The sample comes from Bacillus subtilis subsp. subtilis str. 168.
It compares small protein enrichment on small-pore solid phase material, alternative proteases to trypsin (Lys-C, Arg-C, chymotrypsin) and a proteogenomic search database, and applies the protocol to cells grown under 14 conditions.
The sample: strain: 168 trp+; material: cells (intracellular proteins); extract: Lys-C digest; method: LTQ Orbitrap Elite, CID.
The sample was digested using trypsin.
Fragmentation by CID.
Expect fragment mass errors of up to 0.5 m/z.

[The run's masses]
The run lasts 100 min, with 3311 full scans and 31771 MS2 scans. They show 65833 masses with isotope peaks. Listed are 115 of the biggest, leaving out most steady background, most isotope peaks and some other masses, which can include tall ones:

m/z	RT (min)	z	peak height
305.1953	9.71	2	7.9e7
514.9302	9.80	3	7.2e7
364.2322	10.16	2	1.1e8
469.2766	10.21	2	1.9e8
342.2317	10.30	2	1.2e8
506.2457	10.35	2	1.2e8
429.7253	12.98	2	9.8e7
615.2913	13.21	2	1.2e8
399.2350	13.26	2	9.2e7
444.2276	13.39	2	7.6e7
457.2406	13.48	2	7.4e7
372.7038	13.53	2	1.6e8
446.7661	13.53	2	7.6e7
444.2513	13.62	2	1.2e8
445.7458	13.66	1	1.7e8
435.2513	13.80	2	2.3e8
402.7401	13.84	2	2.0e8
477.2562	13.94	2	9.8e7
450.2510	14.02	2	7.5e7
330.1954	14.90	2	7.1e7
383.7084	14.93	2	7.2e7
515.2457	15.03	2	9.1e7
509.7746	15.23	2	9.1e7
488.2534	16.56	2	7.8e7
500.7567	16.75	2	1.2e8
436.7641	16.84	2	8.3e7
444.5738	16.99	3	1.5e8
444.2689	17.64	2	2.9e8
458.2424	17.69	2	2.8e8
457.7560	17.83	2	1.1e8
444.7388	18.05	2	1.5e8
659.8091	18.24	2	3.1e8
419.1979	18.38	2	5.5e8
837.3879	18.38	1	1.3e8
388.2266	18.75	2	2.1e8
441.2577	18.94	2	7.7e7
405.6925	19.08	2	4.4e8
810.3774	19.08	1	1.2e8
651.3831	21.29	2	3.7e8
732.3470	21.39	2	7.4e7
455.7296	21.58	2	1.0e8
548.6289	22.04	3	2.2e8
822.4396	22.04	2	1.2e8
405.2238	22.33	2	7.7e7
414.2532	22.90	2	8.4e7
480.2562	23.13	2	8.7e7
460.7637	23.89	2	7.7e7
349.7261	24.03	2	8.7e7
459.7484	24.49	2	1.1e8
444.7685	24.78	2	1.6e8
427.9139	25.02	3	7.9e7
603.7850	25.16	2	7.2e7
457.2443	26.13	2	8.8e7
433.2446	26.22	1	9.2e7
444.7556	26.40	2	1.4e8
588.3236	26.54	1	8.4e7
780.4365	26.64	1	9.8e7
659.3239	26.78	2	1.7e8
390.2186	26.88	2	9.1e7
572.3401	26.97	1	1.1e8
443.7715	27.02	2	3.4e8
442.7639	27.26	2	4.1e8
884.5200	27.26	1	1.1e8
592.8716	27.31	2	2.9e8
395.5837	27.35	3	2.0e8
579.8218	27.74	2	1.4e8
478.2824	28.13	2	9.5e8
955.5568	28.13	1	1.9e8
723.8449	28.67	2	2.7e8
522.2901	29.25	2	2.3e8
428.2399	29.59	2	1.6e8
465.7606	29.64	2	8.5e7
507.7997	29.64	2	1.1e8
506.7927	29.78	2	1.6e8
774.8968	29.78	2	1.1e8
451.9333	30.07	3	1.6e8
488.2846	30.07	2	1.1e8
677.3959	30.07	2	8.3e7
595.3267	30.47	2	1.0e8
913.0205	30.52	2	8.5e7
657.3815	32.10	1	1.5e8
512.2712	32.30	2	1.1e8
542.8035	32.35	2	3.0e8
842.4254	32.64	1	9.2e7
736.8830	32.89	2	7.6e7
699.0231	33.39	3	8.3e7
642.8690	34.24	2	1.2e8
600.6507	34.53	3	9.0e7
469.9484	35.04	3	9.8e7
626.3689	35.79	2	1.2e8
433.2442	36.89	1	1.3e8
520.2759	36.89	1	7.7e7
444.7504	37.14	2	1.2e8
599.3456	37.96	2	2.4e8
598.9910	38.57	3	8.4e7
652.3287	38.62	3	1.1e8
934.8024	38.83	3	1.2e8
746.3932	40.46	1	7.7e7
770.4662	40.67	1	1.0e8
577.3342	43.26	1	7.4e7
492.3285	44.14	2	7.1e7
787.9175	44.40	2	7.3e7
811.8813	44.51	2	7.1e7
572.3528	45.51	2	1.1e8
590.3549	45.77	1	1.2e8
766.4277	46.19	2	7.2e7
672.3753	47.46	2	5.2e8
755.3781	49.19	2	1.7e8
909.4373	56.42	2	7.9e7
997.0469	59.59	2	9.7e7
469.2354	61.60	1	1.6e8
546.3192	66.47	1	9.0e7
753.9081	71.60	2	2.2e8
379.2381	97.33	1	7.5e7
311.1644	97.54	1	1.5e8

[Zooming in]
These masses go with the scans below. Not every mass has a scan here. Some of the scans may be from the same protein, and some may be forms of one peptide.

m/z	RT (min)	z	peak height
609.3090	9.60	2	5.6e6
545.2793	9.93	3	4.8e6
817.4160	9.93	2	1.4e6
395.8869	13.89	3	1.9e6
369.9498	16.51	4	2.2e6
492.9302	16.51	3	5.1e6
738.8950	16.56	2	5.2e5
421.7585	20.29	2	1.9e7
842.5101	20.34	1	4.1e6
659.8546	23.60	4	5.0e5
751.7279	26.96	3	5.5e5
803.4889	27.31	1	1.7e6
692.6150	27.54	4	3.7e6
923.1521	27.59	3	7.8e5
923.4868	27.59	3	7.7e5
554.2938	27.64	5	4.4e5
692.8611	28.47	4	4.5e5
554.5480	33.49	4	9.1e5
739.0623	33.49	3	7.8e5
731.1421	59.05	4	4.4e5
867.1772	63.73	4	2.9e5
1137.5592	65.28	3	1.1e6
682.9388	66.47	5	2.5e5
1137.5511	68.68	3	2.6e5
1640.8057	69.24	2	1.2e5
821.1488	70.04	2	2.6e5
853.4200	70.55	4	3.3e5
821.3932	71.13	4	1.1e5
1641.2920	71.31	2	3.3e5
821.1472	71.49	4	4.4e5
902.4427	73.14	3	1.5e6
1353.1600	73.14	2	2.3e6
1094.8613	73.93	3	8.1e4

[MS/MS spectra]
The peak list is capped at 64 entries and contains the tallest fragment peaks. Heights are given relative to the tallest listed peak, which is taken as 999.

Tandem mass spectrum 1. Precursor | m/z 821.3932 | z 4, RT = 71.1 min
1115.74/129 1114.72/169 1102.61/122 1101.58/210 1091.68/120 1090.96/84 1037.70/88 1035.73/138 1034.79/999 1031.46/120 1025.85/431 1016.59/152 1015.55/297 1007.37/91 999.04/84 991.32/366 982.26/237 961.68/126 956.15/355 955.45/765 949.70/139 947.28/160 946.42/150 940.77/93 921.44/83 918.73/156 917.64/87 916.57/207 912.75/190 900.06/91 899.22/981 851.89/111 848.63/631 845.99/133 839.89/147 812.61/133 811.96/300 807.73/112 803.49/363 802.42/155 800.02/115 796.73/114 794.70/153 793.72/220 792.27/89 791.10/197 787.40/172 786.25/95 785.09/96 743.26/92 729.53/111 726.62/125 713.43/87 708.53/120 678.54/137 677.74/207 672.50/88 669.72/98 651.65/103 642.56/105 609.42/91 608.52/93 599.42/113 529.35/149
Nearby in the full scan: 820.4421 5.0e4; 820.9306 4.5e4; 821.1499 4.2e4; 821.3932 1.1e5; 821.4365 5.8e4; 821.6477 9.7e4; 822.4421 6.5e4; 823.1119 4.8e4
Putative IDs:
1) ATDLQSIQ(deam)DEISALTDEIDGISNRTEFN(deam)GK, probability 40%
2) ATDLQ(deam)SIQDEISALTDEIDGISNRTEFN(deam)GK, probability 15%
3) ATDLQSIQDEISALTDEIDGISNRTEFN(deam)GK selected as M+1, probability 10%
4) ATDLQSIQDEISALTDEIDGISN(deam)RTEFN(deam)GK, probability 5%
Ions assigned (top candidate): 1034.79 [y19^2]; 899.22 [y16^2]; 955.45 [y17^2]; 848.63 [y15^2]; 991.32 [y18^2]; 916.57 [b17^2]; 529.35 [b5]; 851.89 [b16^2]; 1090.96 [y20^2]

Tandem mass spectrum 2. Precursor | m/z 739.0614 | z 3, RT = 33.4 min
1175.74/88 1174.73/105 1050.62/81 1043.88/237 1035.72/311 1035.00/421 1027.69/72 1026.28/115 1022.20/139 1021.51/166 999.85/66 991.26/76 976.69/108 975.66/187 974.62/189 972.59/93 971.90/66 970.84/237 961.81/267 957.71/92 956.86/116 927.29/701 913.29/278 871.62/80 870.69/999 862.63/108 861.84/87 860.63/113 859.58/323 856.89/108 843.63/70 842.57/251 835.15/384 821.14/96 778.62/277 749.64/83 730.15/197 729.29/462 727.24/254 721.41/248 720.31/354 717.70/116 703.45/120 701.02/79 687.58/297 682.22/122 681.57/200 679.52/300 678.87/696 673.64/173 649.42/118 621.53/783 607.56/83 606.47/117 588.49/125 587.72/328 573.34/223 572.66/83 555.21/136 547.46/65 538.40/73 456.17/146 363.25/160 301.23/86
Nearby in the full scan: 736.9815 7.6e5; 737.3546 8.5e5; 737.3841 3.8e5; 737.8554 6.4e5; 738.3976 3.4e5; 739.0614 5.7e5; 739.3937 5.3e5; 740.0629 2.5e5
Putative IDs:
1) LSSGLRIN(deam)RAGDDAAGLAISEK, probability 90%
Ions assigned: 870.69 [b18^2]; 621.53 [b12^2]; 927.29 [b19^2]; 678.87 [b13^2]; 1035.00 [b21^2]; 835.15 [b17^2]; 859.58 [y9]; 687.58 [y14^2]; 778.62 [b16^2]; 961.81 [b20-H2O^2]; 842.57 [b8]; 970.84 [b20^2]; 974.62 [y10]; 363.25 [y3]; 717.70 [y7]; 1026.28 [b21-H2O^2]; 860.63 [y9 iso1]; 843.63 [b8 iso1]; 547.46 [y5]

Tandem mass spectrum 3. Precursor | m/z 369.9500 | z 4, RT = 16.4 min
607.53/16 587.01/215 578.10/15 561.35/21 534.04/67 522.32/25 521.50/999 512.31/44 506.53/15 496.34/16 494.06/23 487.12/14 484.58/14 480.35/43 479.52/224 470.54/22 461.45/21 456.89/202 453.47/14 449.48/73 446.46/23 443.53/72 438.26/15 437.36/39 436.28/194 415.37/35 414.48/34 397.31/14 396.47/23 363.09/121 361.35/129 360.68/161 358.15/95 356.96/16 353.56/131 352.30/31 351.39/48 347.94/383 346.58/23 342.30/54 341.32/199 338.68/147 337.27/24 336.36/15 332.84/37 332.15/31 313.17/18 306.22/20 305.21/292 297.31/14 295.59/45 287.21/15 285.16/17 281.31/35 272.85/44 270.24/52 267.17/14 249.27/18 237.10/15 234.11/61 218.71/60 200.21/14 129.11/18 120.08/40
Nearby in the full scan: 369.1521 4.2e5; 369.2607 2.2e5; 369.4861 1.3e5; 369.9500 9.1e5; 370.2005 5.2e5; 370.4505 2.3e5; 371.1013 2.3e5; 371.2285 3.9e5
Putative IDs:
1) MRGQIRGLEMASK, probability 99%
Ions assigned: 521.50 [b9^2]; 347.94 [b9^3]; 305.21 [y3]; 587.01 [b10^2]; 456.89 [b8^2]; 436.28 [y4]; 363.09 [b6-H2O^2 or b6-NH3^2]; 234.11 [y2]; 437.36 [y4 iso1]; 446.46 [y8^2]

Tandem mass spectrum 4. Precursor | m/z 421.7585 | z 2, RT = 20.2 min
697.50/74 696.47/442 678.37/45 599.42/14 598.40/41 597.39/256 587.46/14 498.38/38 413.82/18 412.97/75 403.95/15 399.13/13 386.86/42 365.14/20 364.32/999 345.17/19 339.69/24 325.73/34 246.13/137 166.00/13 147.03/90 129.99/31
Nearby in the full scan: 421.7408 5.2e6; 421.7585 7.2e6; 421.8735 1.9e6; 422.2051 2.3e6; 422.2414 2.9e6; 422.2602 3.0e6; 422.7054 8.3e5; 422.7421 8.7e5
Putative IDs:
1) VRELVVQ, probability 98%
Ions assigned: 696.47 [b6]; 597.39 [b5]; 246.13 [y2]; 147.03 [y1]; 412.97 [prec-H2O^2]; 697.50 [b6 iso1]; 678.37 [b6-H2O]; 598.40 [b5 iso1]; 498.38 [b4]; 129.99 [y1-NH3]; 345.17 [y3]

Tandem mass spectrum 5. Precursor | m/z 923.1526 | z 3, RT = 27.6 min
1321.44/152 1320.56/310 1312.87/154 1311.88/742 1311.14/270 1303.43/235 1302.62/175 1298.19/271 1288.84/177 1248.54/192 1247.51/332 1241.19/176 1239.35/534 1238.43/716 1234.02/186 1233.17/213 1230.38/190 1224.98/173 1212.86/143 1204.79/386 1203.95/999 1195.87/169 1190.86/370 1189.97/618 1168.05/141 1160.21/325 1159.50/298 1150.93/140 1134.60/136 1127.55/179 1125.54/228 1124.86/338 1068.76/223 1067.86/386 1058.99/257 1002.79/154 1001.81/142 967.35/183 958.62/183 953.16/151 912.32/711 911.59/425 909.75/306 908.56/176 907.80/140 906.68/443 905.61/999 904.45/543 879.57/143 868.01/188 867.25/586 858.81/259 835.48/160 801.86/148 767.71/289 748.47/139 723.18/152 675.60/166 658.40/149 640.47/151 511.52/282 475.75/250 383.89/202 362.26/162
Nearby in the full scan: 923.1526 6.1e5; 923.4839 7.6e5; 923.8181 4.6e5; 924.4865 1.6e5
Putative IDs:
1) MRINHNIAALNTLNRLSSNNSASQK, probability 99%
Ions assigned: 1203.95 [b22^2]; 867.25 [b15^2]; 1067.86 [b19^2]; 1124.86 [b20^2]; 1247.51 [b23^2]; 909.75 [y17^2]; 511.52 [b9^2]; 1311.14 [b24^2]; 475.75 [b8^2]; 383.89 [b6^2]; 967.35 [b17^2]; 1127.55 [y21^2]; 675.60 [b12^2]; 362.26 [y3]; 835.48 [y8]; 879.57 [b7 or y24^3]; 1001.81 [y19^2 or b18-H2O^2]; 1168.05 [b21^2]; 748.47 [y7]; 1134.60 [b10]

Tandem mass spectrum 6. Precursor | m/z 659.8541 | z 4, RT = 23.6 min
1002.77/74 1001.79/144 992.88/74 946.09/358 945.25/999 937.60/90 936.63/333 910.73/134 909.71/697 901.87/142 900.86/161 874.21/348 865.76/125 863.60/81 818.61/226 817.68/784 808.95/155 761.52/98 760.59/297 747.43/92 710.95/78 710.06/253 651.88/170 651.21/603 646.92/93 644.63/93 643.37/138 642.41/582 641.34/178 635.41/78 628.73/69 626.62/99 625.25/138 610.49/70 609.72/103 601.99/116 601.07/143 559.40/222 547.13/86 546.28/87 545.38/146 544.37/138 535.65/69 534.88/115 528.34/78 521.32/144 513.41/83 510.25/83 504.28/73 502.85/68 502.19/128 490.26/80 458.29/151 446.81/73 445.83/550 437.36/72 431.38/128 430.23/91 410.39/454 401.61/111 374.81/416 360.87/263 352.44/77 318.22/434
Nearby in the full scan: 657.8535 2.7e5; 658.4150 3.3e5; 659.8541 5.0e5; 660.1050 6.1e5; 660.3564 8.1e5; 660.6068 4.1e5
Against scan 5, the neutral mass is about 131.05 Da lighter. Recurring here: that scan's y17^2. Moved by the same mass, divided by the ion's charge: that scan's b6^2 to 318.22 (b5^2 here), b8^2 to 410.39 (b7^2 here), b9^2 to 445.83 (b8^2 here).
Putative IDs:
1) RINHNIAALNTLNRLSSNNSASQK, probability 99%
Ions assigned: 945.25 [b17^2 or y18^2]; 817.68 [y15^2]; 909.71 [y17^2]; 445.83 [b8^2]; 410.39 [b7^2]; 318.22 [b5^2]; 374.81 [b6^2 or y7^2]; 874.21 [y16^2]; 760.59 [y14^2]; 710.06 [y13^2]; 559.40 [b10^2]; 521.32 [b4]; 1001.79 [y19^2]; 502.19 [y5-H2O or b9^2]; 534.88 [b14^3]; 635.41 [b5]; 504.28 [b4-NH3]

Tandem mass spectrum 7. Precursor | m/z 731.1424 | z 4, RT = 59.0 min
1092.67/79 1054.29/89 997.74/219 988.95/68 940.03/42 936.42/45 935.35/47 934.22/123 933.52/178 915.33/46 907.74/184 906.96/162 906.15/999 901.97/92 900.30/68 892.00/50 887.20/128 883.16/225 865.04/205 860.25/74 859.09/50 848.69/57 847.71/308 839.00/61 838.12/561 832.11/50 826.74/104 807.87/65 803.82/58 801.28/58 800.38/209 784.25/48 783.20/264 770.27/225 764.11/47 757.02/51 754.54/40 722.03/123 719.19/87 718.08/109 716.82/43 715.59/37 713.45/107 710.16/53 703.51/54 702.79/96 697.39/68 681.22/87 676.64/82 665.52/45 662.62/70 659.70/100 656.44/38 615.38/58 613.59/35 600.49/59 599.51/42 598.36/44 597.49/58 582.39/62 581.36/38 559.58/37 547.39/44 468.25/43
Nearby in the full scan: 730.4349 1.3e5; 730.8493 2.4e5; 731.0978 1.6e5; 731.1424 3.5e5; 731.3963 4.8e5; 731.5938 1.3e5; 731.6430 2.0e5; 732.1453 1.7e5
Putative IDs:
1) NSQDGISLIQTAEGALTETHAILQRVR, probability 99%
Ions assigned: 906.15 [b18-H2O^2]; 847.71 [y15^2]; 783.20 [y14^2]; 883.16 [y16^2]; 997.74 [y18^2]; 800.38 [b16^2]; 865.04 [y24^3]; 907.74 [y25^3]; 933.52 [y17^2]; 826.74 [y23^3]; 1054.29 [y19^2]; 615.38 [b6]; 754.54 [y13^2]

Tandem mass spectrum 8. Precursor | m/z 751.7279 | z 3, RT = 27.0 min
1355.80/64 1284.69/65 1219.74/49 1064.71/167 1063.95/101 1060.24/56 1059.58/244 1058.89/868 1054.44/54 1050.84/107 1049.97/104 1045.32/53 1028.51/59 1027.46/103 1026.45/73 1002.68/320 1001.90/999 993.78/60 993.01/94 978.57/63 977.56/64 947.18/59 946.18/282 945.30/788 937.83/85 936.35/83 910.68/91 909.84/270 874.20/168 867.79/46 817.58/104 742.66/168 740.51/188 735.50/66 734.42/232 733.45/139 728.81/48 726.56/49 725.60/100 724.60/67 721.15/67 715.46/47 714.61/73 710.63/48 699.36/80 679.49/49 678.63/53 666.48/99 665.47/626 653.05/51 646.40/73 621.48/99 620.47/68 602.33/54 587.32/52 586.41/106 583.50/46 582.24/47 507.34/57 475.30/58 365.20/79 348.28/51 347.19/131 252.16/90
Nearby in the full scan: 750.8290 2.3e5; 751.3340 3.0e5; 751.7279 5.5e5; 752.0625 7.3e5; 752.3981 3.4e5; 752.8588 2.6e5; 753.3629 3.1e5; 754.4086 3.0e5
Relative to scan 6, the neutral mass is about 383.23 Da lighter. Shared peaks include that scan's y16^2, y17^2 and y19^2. Moved by the same mass: scan 6's b5 to 252.16 (b2 here).
Putative IDs:
1) HNIAALNTLNRLSSNNSASQK, probability 99%
Ions assigned: 1001.90 [y19^2]; 1058.89 [y20^2]; 945.30 [y18^2]; 909.84 [y17^2]; 734.42 [b7]; 874.20 [y16^2]; 347.19 [b3-H2O]; 993.01 [y19-NH3^2 or y19-H2O^2]; 252.16 [b2]; 937.83 [b18-H2O^2 or b18-NH3^2]; 365.20 [b3]; 620.47 [b6]; 735.50 [b7 iso1]; 507.34 [b5]; 602.33 [b6-H2O]; 867.79 [b16^2]

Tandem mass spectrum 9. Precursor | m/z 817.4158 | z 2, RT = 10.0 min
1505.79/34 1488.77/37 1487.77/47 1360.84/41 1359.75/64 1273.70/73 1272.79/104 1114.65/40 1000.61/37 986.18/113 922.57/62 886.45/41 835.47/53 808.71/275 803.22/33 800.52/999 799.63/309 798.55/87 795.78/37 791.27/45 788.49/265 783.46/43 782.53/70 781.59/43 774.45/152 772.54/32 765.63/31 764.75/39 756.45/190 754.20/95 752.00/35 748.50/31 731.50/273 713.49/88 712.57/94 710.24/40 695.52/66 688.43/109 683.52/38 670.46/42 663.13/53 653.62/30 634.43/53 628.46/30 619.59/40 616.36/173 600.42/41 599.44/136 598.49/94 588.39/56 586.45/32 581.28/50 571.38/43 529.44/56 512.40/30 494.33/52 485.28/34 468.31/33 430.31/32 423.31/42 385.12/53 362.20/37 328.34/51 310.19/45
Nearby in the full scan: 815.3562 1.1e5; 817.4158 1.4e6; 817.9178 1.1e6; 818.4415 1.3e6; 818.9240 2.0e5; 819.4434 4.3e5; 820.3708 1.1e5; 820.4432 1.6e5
Compared with scan 5, the neutral mass is about 1133.62 Da lighter. Shared peaks include scan 5's y3, y7 and y8.
Putative IDs:
1) NTLNRLSSNNSASQK, probability 98%
Ions assigned: 799.63 [b7]; 808.71 [prec-H2O^2]; 731.50 [y7-NH3]; 616.36 [y6-H2O]; 599.44 [b5]; 1272.79 [b12]; 712.57 [b6]; 1273.70 [b12 iso1]; 782.53 [b7-NH3]; 695.52 [b6-NH3]; 1359.75 [b13]; 922.57 [y9]; 835.47 [y8]; 634.43 [y6]; 1487.77 [b14]; 783.46 [b7-NH3 iso1]; 781.59 [b7-H2O]; 571.38 [a5]; 1360.84 [b13 iso1]; 600.42 [b5 iso1]; 1114.65 [b10]; 362.20 [y3]; 1000.61 [b9]; 1488.77 [b14 iso1]; 748.50 [y7]; 653.62 [y12^2]

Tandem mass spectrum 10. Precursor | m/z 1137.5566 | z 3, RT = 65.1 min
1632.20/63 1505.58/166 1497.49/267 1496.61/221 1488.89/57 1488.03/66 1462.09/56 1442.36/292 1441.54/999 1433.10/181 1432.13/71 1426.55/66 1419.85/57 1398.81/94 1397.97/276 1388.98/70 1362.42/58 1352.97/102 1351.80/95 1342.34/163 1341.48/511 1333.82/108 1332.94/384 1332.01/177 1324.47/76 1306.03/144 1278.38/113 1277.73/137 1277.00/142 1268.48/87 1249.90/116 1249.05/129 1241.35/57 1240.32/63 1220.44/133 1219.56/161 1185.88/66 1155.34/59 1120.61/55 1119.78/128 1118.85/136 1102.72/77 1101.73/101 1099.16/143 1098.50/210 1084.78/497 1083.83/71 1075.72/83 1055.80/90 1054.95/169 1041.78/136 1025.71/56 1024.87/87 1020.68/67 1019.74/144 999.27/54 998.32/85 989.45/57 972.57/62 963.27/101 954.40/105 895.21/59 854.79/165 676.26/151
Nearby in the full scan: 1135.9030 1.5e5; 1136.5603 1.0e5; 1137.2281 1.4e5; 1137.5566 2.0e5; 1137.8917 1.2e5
Putative IDs:
1) ATDLQSIQDEISALTDEIDGISN(deam)RTEFNGKK selected as M+1, probability 75%
2) ATDLQSIQ(deam)DEISALTDEIDGISNRTEFN(deam)GKK, probability 10%
Ions assigned (top candidate): 1441.54 [y26^2]; 1341.48 [y24^2]; 1397.97 [y25^2]; 1098.50 [y20^2]; 1054.95 [y19^2]; 1505.58 [y27^2]; 854.79 [y15^2]; 1219.56 [y22^2]; 1019.74 [y18^2]; 1277.00 [y23^2]; 1041.78 [y28^3]; 963.27 [y17^2]; 1351.80 [y12]; 1632.20 [b30^2]; 1155.34 [y21^2]

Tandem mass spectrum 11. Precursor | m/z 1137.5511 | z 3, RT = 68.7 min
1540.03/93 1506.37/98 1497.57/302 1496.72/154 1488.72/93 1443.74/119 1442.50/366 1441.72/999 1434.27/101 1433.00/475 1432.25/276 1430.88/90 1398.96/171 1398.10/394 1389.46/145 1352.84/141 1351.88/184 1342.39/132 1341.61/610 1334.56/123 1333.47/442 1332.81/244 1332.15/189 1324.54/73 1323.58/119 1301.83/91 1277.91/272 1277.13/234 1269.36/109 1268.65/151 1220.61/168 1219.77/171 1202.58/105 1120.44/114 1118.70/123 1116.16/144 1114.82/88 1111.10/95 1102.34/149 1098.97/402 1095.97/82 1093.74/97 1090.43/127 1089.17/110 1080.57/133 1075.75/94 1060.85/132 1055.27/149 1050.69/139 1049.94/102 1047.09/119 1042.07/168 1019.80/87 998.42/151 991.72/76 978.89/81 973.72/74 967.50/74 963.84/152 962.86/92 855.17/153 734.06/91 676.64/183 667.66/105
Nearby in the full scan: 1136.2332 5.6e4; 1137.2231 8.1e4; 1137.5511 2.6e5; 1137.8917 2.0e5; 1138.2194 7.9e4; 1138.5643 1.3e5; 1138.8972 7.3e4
Putative IDs:
1) ATDLQSIQ(deam)DEISALTDEIDGISNRTEFN(deam)GKK, probability 55%
2) ATDLQSIQDEISALTDEIDGISN(deam)RTEFN(deam)GKK, probability 15%
3) ATDLQSIQ(deam)DEISALTDEIDGISN(deam)RTEFNGKK, probability 10%
Ions assigned (top candidate): 1441.72 [y26^2]; 1341.61 [y24^2]; 1098.97 [y20^2]; 1398.10 [y25^2]; 1277.13 [y23^2]; 1351.88 [y12]; 1219.77 [y22^2]; 1042.07 [y28^3]; 855.17 [y15^2]; 1102.34 [b10]; 1055.27 [y19^2]; 1352.84 [y12 iso1]; 962.86 [y17^2]; 734.06 [y13^2]; 1019.80 [y18^2]

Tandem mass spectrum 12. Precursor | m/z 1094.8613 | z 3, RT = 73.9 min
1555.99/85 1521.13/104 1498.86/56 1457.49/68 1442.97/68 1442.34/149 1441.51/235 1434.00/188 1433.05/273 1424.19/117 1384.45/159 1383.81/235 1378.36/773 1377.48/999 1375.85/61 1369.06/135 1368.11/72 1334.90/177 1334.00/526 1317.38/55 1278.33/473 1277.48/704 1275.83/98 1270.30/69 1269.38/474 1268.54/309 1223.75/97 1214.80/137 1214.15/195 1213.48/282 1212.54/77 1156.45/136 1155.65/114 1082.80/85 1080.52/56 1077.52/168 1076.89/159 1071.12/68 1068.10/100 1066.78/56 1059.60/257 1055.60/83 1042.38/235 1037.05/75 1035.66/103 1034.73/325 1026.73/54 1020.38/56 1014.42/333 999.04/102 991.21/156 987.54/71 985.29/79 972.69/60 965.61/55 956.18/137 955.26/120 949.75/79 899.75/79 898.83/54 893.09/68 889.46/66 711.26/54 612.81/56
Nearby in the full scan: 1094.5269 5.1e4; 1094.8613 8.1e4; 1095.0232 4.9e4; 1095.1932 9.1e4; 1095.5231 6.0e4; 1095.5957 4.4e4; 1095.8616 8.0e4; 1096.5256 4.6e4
Putative IDs:
1) ATDLQSIQDEISALTDEIDGISN(deam)RTEFNGK selected as M+1, probability 50%
2) ATDLQSIQDEISALTDEIDGISN(deam)RTEFN(deam)GK, probability 30%
3) ATDLQSIQ(deam)DEISALTDEIDGISNRTEFN(deam)GK, probability 5%
Ions assigned (top candidate): 1377.48 [y25^2]; 1277.48 [y23^2]; 1334.00 [y24^2]; 1034.73 [y19^2]; 1213.48 [y22^2]; 1441.51 [y26^2]; 991.21 [y18^2]; 1214.80 [b11]; 1155.65 [y21^2]; 999.04 [y27^3]; 1223.75 [y11]; 1368.11 [y25-H2O^2]; 1071.12 [y29^3]; 898.83 [y16^2]

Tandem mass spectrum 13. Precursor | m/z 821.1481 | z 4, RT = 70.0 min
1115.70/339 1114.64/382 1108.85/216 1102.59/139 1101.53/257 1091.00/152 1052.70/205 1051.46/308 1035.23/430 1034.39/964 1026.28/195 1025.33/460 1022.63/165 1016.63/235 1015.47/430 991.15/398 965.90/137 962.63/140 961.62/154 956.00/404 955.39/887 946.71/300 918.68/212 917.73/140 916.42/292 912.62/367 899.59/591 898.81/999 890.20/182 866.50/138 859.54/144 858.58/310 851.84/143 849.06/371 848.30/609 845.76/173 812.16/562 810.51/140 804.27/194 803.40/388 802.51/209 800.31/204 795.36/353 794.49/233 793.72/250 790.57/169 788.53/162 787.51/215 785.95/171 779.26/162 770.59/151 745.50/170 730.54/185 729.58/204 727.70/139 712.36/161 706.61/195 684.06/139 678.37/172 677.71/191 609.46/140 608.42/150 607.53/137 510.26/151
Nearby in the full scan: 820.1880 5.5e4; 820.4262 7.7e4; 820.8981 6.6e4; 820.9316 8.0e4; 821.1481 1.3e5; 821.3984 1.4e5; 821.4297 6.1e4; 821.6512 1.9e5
Putative IDs:
1) ATDLQSIQDEISALTDEIDGISNRTEFN(deam)GK, probability 65%
2) ATDLQSIQDEISALTDEIDGISN(deam)RTEFNGK, probability 10%
Ions assigned (top candidate): 898.81 [y16^2]; 1034.39 [y19^2]; 848.30 [y15^2]; 991.15 [y18^2]; 1101.53 [b10]; 712.36 [b7-NH3]; 1091.00 [y20^2]; 1102.59 [b10 iso1]

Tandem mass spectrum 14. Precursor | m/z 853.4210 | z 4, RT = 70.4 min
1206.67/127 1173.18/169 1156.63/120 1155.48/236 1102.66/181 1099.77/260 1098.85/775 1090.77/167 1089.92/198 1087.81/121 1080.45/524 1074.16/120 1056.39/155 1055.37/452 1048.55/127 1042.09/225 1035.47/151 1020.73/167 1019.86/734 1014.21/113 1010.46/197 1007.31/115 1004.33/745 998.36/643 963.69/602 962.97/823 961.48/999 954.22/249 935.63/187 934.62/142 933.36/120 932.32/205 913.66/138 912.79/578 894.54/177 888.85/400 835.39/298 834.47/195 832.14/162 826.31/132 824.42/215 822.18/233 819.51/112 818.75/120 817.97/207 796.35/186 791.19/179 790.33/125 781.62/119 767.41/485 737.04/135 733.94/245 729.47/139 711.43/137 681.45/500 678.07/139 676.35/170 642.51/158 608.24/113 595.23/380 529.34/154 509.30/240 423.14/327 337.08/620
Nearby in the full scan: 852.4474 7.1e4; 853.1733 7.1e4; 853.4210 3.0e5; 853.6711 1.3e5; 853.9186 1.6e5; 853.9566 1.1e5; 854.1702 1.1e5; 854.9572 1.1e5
Putative IDs:
1) ATDLQSIQDEISALTDEIDGISNRTEFN(deam)GKK selected as M+1, probability 70%
2) ATDLQSIQDEISALTDEIDGISN(deam)RTEFNGKK selected as M+1, probability 10%
3) ATDLQSIQ(deam)DEISALTDEIDGISNRTEFN(deam)GKK, probability 5%
Ions assigned (top candidate): 961.48 [y26^3]; 962.97 [y17^2]; 1098.85 [y20^2]; 1019.86 [y18^2]; 912.79 [y16^2]; 1055.37 [y19^2]; 733.94 [y13^2]; 1155.48 [y21^2]; 824.42 [y7]; 932.32 [y25^3]; 529.34 [b5]; 729.47 [b7]; 711.43 [b7-H2O]

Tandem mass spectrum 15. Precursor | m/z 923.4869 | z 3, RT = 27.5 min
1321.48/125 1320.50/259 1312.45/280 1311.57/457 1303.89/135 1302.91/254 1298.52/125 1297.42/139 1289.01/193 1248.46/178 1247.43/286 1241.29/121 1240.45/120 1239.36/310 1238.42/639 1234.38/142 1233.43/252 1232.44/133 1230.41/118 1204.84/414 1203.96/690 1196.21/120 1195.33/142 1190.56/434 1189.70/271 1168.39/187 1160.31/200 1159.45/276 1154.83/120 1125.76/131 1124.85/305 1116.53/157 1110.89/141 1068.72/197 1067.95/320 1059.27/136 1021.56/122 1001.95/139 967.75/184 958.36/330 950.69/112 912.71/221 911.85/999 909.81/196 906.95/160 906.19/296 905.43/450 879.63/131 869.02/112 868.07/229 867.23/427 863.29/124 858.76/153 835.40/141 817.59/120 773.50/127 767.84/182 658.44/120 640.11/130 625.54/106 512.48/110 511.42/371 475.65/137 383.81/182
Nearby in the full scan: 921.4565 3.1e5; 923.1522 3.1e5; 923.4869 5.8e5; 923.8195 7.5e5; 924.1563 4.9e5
Relative to scan 5, this peptide measures about 1.00 Da heavier. Recurring here: that scan's b9^2, b15^2, b17^2, b19^2, b20^2, b22^2, b24^2 and y8.
Putative IDs:
1) MRINHNIAALN(deam)TLNRLSSNNSASQK, probability 60%
2) MRINHNIAALNTLN(deam)RLSSNNSASQK, probability 20%
3) MRINHNIAALNTLNRLSSNNSASQK selected as M+1, probability 5%
Ions assigned (top candidate): 1203.96 [b22^2]; 1311.57 [b24^2]; 905.43 [y9-NH3]; 867.23 [b15^2]; 511.42 [b9^2]; 1067.95 [b19^2]; 1124.85 [b20^2]; 967.75 [b17^2]; 383.81 [b6^2]; 1195.33 [b22-H2O^2]; 835.40 [y8]; 1001.95 [y19^2 or b18-H2O^2]; 1059.27 [y20^2 or b19-H2O^2]; 879.63 [b7]; 1021.56 [b9]; 1241.29 [y23^2]; 950.69 [b8]; 625.54 [b11^2]

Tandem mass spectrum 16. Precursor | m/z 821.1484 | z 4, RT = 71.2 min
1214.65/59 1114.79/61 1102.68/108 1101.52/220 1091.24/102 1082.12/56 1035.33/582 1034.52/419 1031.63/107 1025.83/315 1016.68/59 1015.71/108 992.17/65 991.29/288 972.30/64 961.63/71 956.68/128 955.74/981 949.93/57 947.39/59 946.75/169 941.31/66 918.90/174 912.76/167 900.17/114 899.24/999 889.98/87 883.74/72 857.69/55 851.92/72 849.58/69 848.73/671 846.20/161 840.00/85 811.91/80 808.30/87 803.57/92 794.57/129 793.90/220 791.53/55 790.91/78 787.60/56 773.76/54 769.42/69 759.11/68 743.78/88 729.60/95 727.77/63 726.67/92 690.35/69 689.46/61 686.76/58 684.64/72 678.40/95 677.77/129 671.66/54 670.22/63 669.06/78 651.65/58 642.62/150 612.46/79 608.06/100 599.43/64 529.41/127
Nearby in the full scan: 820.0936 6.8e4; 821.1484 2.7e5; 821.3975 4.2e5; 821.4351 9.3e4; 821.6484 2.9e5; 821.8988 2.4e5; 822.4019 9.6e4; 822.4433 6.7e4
Putative IDs:
1) ATDLQSIQDEISALTDEIDGISNRTEFN(deam)GK, probability 80%
2) ATDLQSIQDEISALTDEIDGISN(deam)RTEFNGK, probability 15%
Ions assigned (top candidate): 899.24 [y16^2]; 955.74 [y17^2]; 848.73 [y15^2]; 1034.52 [y19^2]; 991.29 [y18^2]; 793.90 [b15^2]; 1101.52 [b10]; 529.41 [b5]; 1102.68 [b10 iso1]; 1091.24 [y20^2]; 678.40 [y6-H2O]; 726.67 [y13^2]; 1214.65 [b11]

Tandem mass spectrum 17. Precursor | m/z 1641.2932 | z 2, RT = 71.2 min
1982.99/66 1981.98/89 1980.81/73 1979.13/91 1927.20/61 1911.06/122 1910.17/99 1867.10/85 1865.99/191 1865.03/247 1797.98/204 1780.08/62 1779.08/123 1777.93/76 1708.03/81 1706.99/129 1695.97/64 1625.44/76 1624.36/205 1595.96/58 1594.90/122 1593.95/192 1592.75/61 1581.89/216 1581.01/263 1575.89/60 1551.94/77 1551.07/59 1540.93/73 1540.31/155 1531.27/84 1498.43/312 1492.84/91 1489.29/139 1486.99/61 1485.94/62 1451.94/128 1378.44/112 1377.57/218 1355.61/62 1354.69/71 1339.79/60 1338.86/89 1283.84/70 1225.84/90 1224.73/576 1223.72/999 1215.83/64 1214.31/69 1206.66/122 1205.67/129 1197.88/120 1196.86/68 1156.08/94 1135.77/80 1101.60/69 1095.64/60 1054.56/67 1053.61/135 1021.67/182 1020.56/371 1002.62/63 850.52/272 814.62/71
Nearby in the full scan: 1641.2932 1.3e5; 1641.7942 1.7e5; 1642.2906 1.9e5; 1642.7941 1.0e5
Putative IDs:
1) ATDLQSIQDEISALTDEIDGISNRTEFN(deam)GK, probability 70%
2) ATDLQSIQDEISALTDEIDGISN(deam)RTEFNGK, probability 15%
Ions assigned (top candidate): 1223.72 [y11]; 1224.73 [y11 iso1]; 1581.01 [y14]; 1377.57 [y25^2]; 1581.89 [y14 iso1]; 1053.61 [y9]; 1205.67 [y11-H2O]; 1451.94 [y13]; 1206.66 [y11-H2O iso1]; 1911.06 [y17 iso1]; 1197.88 [b11-NH3]; 1910.17 [y17]; 1338.86 [y12]; 1354.69 [b13-H2O]; 1283.84 [b12-H2O]; 1101.60 [b10]; 1196.86 [b11-H2O]; 1054.56 [y9 iso1]; 1695.97 [y15]; 1355.61 [b13-H2O iso1]; 1485.94 [b14]; 1927.20 [b18-NH3]; 1486.99 [b14 iso1]; 1339.79 [y12 iso1]

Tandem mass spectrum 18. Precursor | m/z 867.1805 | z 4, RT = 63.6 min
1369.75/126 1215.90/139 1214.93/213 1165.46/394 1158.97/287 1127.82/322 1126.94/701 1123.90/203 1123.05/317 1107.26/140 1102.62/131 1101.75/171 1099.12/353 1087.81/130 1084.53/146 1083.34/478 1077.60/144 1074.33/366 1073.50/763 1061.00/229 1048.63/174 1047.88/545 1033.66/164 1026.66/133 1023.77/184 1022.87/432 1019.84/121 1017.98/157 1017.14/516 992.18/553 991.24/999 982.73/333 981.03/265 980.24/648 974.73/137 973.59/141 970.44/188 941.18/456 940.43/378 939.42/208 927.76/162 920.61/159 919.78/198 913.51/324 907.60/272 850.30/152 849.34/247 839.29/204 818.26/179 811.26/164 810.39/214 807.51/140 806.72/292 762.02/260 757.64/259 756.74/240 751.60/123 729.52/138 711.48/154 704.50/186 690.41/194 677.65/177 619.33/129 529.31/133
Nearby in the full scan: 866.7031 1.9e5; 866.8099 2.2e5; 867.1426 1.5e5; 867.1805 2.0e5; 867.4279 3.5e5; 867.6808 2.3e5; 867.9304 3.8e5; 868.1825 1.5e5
Putative IDs:
1) ATDLQSIQDEISALTDEIDGISNRTE(cam)FNGKK, probability 25%
2) ATDLQSIQDEISALTDEIDGISNRTEFNGK(cam)K, probability 10%
Ions assigned (top candidate): 991.24 [y17^2]; 1126.94 [y20^2]; 980.24 [y26^3]; 1047.88 [y18^2]; 1083.34 [y19^2]; 1022.87 [y27^3]; 940.43 [y16^2]; 913.51 [y24^3]; 762.02 [y13^2]; 704.50 [y12^2]; 729.52 [b7]; 529.31 [b5]; 619.33 [y10^2]; 751.60 [y20^3]

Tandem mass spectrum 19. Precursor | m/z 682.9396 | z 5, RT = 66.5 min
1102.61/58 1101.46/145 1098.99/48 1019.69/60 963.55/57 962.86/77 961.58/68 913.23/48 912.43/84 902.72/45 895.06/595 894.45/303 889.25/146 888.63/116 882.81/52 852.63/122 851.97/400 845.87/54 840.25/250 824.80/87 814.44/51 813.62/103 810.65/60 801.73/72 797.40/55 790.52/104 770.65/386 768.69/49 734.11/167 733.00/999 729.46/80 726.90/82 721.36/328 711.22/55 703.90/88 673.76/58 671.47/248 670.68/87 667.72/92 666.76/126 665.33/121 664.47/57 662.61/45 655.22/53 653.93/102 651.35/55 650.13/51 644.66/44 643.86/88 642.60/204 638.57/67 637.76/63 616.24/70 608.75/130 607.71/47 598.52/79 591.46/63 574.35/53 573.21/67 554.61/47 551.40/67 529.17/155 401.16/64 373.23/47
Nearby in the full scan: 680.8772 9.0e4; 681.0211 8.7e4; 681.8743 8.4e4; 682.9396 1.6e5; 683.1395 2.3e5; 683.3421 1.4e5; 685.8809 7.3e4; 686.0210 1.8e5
Putative IDs:
1) ATDLQSIQDEISALTDEIDGISNRTEFN(deam)GKK selected as M+1, probability 90%
Ions assigned: 733.00 [y20^3]; 770.65 [y21^3]; 894.45 [y24^3]; 642.60 [y17^3]; 529.17 [b5]; 1101.46 [b10]; 608.75 [y16^3]; 790.52 [y14^2]; 813.62 [y22^3]; 703.90 [y19^3]; 912.43 [y16^2]; 729.46 [b7]; 616.24 [b6]; 401.16 [b4]; 1019.69 [y18^2]; 1102.61 [b10 iso1]

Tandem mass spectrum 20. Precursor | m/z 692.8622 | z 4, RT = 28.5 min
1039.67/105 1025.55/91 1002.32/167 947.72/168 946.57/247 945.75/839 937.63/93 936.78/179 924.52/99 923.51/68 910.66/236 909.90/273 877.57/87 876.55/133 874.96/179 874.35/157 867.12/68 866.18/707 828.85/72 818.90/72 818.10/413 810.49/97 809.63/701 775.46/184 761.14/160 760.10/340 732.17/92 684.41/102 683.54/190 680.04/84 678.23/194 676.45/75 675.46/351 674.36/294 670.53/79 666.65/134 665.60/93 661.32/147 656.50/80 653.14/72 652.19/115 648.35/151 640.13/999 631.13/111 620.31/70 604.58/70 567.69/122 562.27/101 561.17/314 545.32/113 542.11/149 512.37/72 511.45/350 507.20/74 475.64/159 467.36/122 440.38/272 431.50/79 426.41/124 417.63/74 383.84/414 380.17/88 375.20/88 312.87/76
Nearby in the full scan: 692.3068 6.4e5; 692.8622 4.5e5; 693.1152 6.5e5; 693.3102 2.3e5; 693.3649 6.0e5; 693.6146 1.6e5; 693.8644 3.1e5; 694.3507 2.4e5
Putative IDs:
1) MRINHNIAALNTLNRLSSNNSASQ(deam)K, probability 35%
2) MRINHNIAALNTLNRLSSNN(deam)SASQK, probability 30%
3) MRINHNIAALNTLNRLSSN(deam)NSASQK, probability 25%
Ions assigned (top candidate): 945.75 [y18^2]; 383.84 [b6^2]; 818.10 [y15^2]; 675.46 [b12^2]; 511.45 [b9^2]; 909.90 [y17^2]; 440.38 [b7^2]; 652.19 [b5]

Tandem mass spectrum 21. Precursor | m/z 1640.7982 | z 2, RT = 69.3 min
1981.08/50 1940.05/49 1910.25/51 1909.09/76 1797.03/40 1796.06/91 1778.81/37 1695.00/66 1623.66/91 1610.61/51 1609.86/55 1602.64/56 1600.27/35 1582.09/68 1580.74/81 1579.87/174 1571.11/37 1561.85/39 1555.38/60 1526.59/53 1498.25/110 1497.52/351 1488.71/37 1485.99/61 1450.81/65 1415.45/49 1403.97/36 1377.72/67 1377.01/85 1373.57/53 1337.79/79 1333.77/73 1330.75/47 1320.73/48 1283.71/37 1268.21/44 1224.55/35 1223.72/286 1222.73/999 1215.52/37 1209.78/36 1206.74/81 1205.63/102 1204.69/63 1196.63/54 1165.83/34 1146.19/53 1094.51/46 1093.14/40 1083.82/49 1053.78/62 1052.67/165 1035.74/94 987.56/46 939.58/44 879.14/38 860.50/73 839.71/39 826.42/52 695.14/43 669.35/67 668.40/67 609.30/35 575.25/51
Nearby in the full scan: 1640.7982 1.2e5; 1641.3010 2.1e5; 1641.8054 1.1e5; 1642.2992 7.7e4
Putative IDs:
1) ATDLQSIQDEISALTDEIDGISNRTEFNGK, probability 90%
Ions assigned: 1222.73 [y11]; 1497.52 [y27^2]; 1223.72 [y11 iso1]; 1579.87 [y14]; 1052.67 [y9]; 1205.63 [y11-NH3]; 1035.74 [y9-NH3]; 1796.06 [y16]; 1377.01 [y25^2]; 1580.74 [y14 iso1]; 1206.74 [y11-NH3 iso1]; 1337.79 [y12]; 1909.09 [y17]; 1695.00 [y15]; 1450.81 [y13]; 1204.69 [y11-H2O]; 1053.78 [y9 iso1]; 1485.99 [b14]; 1196.63 [b11-H2O]; 1910.25 [y17 iso1]; 1320.73 [y12-NH3]; 1797.03 [y16 iso1]; 1561.85 [y14-H2O]; 1283.71 [b12-H2O]; 1165.83 [y10]

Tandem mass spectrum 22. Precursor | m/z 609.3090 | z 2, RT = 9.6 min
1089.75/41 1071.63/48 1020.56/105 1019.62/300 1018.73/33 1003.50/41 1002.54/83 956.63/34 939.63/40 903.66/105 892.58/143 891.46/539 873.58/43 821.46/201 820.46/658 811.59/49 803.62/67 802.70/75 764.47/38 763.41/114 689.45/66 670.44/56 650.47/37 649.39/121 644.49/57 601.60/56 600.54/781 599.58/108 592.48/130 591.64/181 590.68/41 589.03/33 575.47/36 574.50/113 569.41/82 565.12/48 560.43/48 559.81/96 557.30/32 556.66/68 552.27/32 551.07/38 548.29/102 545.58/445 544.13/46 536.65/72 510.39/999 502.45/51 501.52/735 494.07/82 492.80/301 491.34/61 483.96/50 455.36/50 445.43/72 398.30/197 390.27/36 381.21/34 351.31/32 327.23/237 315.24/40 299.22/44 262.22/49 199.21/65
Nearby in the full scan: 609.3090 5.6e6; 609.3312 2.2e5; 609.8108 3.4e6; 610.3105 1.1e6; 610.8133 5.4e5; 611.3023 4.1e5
Putative IDs:
1) VVQAGNTGTQDK, probability 99%
Ions assigned: 510.39 [y10^2]; 600.54 [prec-H2O^2]; 501.52 [y10-H2O^2]; 820.46 [y8]; 891.46 [y9]; 1019.62 [y10]; 327.23 [b3]; 821.46 [y8 iso1]; 398.30 [b4]; 892.58 [y9 iso1]; 649.39 [y6]; 763.41 [y7]; 1020.56 [y10 iso1]; 548.29 [y5]; 559.81 [y11^2]; 1002.54 [y10-NH3]; 569.41 [b6]; 199.21 [b2]; 491.34 [y4]; 670.44 [b7]; 455.36 [b5]; 262.22 [y2]; 1071.63 [b11]; 299.22 [a3]; 1003.50 [y10-NH3 iso1]; 764.47 [y7 iso1]; 650.47 [y6 iso1]; 390.27 [y3]; 381.21 [b4-NH3]; 956.63 [b10]

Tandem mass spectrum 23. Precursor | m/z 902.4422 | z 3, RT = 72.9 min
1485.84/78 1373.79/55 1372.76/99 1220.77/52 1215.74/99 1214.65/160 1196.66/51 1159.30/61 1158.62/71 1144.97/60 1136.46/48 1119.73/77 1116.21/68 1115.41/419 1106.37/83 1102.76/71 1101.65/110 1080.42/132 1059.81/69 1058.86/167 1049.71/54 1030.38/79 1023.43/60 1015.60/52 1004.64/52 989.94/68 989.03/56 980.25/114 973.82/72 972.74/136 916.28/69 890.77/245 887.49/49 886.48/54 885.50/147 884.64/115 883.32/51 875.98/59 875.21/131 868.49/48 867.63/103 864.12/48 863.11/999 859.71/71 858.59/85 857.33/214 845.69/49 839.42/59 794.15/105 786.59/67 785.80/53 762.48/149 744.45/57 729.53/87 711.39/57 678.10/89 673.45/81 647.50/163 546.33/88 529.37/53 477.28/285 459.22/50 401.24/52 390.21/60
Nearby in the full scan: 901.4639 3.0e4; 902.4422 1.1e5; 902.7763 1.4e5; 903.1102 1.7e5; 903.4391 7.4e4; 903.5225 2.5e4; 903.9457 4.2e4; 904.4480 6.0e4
Compared with scan 21, this peptide measures about 575.28 Da lighter. Recurring here: that scan's b14. Moved by the same mass: scan 21's y9 to 477.28 (y4 here), y11 to 647.50 (y6 here), y12 to 762.48 (y7 here), y14 to 1004.64 (y9 here), y15 to 1119.73 (y10 here).
Putative IDs:
1) ATDLQSIQDEISALTDEIDGISNRT, probability 99%
Ions assigned: 863.11 [b24^3]; 1115.41 [b21^2]; 477.28 [y4]; 1058.86 [b20^2]; 647.50 [y6]; 1214.65 [b11]; 762.48 [y7]; 972.74 [b18^2 or b9]; 980.25 [y18-H2O^2]; 1101.65 [b10 or y10-H2O]; 794.15 [b15^2 or y15-H2O^2]; 867.63 [y16^2]; 1372.76 [b13]; 678.10 [b13-H2O^2]; 729.53 [b7]; 858.59 [y8-NH3 or y16-H2O^2]; 1106.37 [b21-H2O^2]; 1485.84 [b14]; 1119.73 [y10]; 1158.62 [b22^2]; 390.21 [y3]; 744.45 [y7-H2O]; 711.39 [b7-H2O]; 989.03 [y18^2]; 1373.79 [b13 iso1]; 1049.71 [b20-H2O^2]; 529.37 [b5]; 1220.77 [y11]; 401.24 [b4]; 1004.64 [y9]; 1196.66 [b11-H2O]

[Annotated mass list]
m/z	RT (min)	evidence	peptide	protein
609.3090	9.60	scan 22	VVQAGNTGTQDK	hag
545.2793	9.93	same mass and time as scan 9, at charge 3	NTLNRLSSNNSASQK	hag
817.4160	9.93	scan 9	NTLNRLSSNNSASQK	hag
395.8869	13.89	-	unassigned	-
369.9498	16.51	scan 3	MRGQIRGLEMASK	hag
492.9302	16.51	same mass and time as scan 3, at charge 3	MRGQIRGLEMASK	hag
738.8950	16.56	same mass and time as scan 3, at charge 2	MRGQIRGLEMASK	hag
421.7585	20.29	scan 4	VRELVVQ	hag
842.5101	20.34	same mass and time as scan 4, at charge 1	VRELVVQ	hag
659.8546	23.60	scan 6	RINHNIAALNTLNRLSSNNSASQK	hag
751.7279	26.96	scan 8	HNIAALNTLNRLSSNNSASQK	hag
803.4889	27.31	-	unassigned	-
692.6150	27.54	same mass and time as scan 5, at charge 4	MRINHNIAALNTLNRLSSNNSASQK	hag
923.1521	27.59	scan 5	MRINHNIAALNTLNRLSSNNSASQK	hag
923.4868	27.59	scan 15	MRINHNIAALN(deam)TLNRLSSNNSASQK (uncertain)	hag
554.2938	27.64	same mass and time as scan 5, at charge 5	MRINHNIAALNTLNRLSSNNSASQK	hag
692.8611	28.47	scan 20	MRINHNIAALNTLNRLSSNNSASQ(deam)K (site uncertain)	hag
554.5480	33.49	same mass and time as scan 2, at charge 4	LSSGLRIN(deam)RAGDDAAGLAISEK	hag
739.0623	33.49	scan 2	LSSGLRIN(deam)RAGDDAAGLAISEK	hag
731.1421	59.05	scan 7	NSQDGISLIQTAEGALTETHAILQRVR	hag
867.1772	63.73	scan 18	ATDLQSIQDEISALTDEIDGISNRTE(cam)FNGKK (only a guess)	hag, if the peptide is right
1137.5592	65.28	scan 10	ATDLQSIQDEISALTDEIDGISN(deam)RTEFNGKK selected as M+1 (modification uncertain)	hag
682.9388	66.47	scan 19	ATDLQSIQDEISALTDEIDGISNRTEFN(deam)GKK selected as M+1	hag
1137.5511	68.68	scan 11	ATDLQSIQ(deam)DEISALTDEIDGISNRTEFN(deam)GKK (uncertain)	hag, if the peptide is right
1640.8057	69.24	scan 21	ATDLQSIQDEISALTDEIDGISNRTEFNGK	hag
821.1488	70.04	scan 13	ATDLQSIQDEISALTDEIDGISNRTEFN(deam)GK (uncertain)	hag, if the peptide is right
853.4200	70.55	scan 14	ATDLQSIQDEISALTDEIDGISNRTEFN(deam)GKK selected as M+1 (modification uncertain)	hag
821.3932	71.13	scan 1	ATDLQSIQ(deam)DEISALTDEIDGISNRTEFN(deam)GK (only a guess)	hag, if the peptide is right
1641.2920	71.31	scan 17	ATDLQSIQDEISALTDEIDGISNRTEFN(deam)GK (site uncertain)	hag
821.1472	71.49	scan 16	ATDLQSIQDEISALTDEIDGISNRTEFN(deam)GK (site uncertain)	hag
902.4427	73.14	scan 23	ATDLQSIQDEISALTDEIDGISNRT	hag
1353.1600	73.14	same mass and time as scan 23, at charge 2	ATDLQSIQDEISALTDEIDGISNRT	hag
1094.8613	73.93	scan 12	ATDLQSIQDEISALTDEIDGISN(deam)RTEFNGK selected as M+1 (modification uncertain)	hag

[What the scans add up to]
- Scans 2, 3, 4, 5, 6, 7, 8, 9, 10, 12, 14, 15, 16, 17, 19, 20, 21, 22 and 23: 12 peptides of Flagellin (hag, P02968). These scans cover residues 1-25 and 30-136 of its 304 residues. Scans 1, 11, 13 and 18 may belong here too.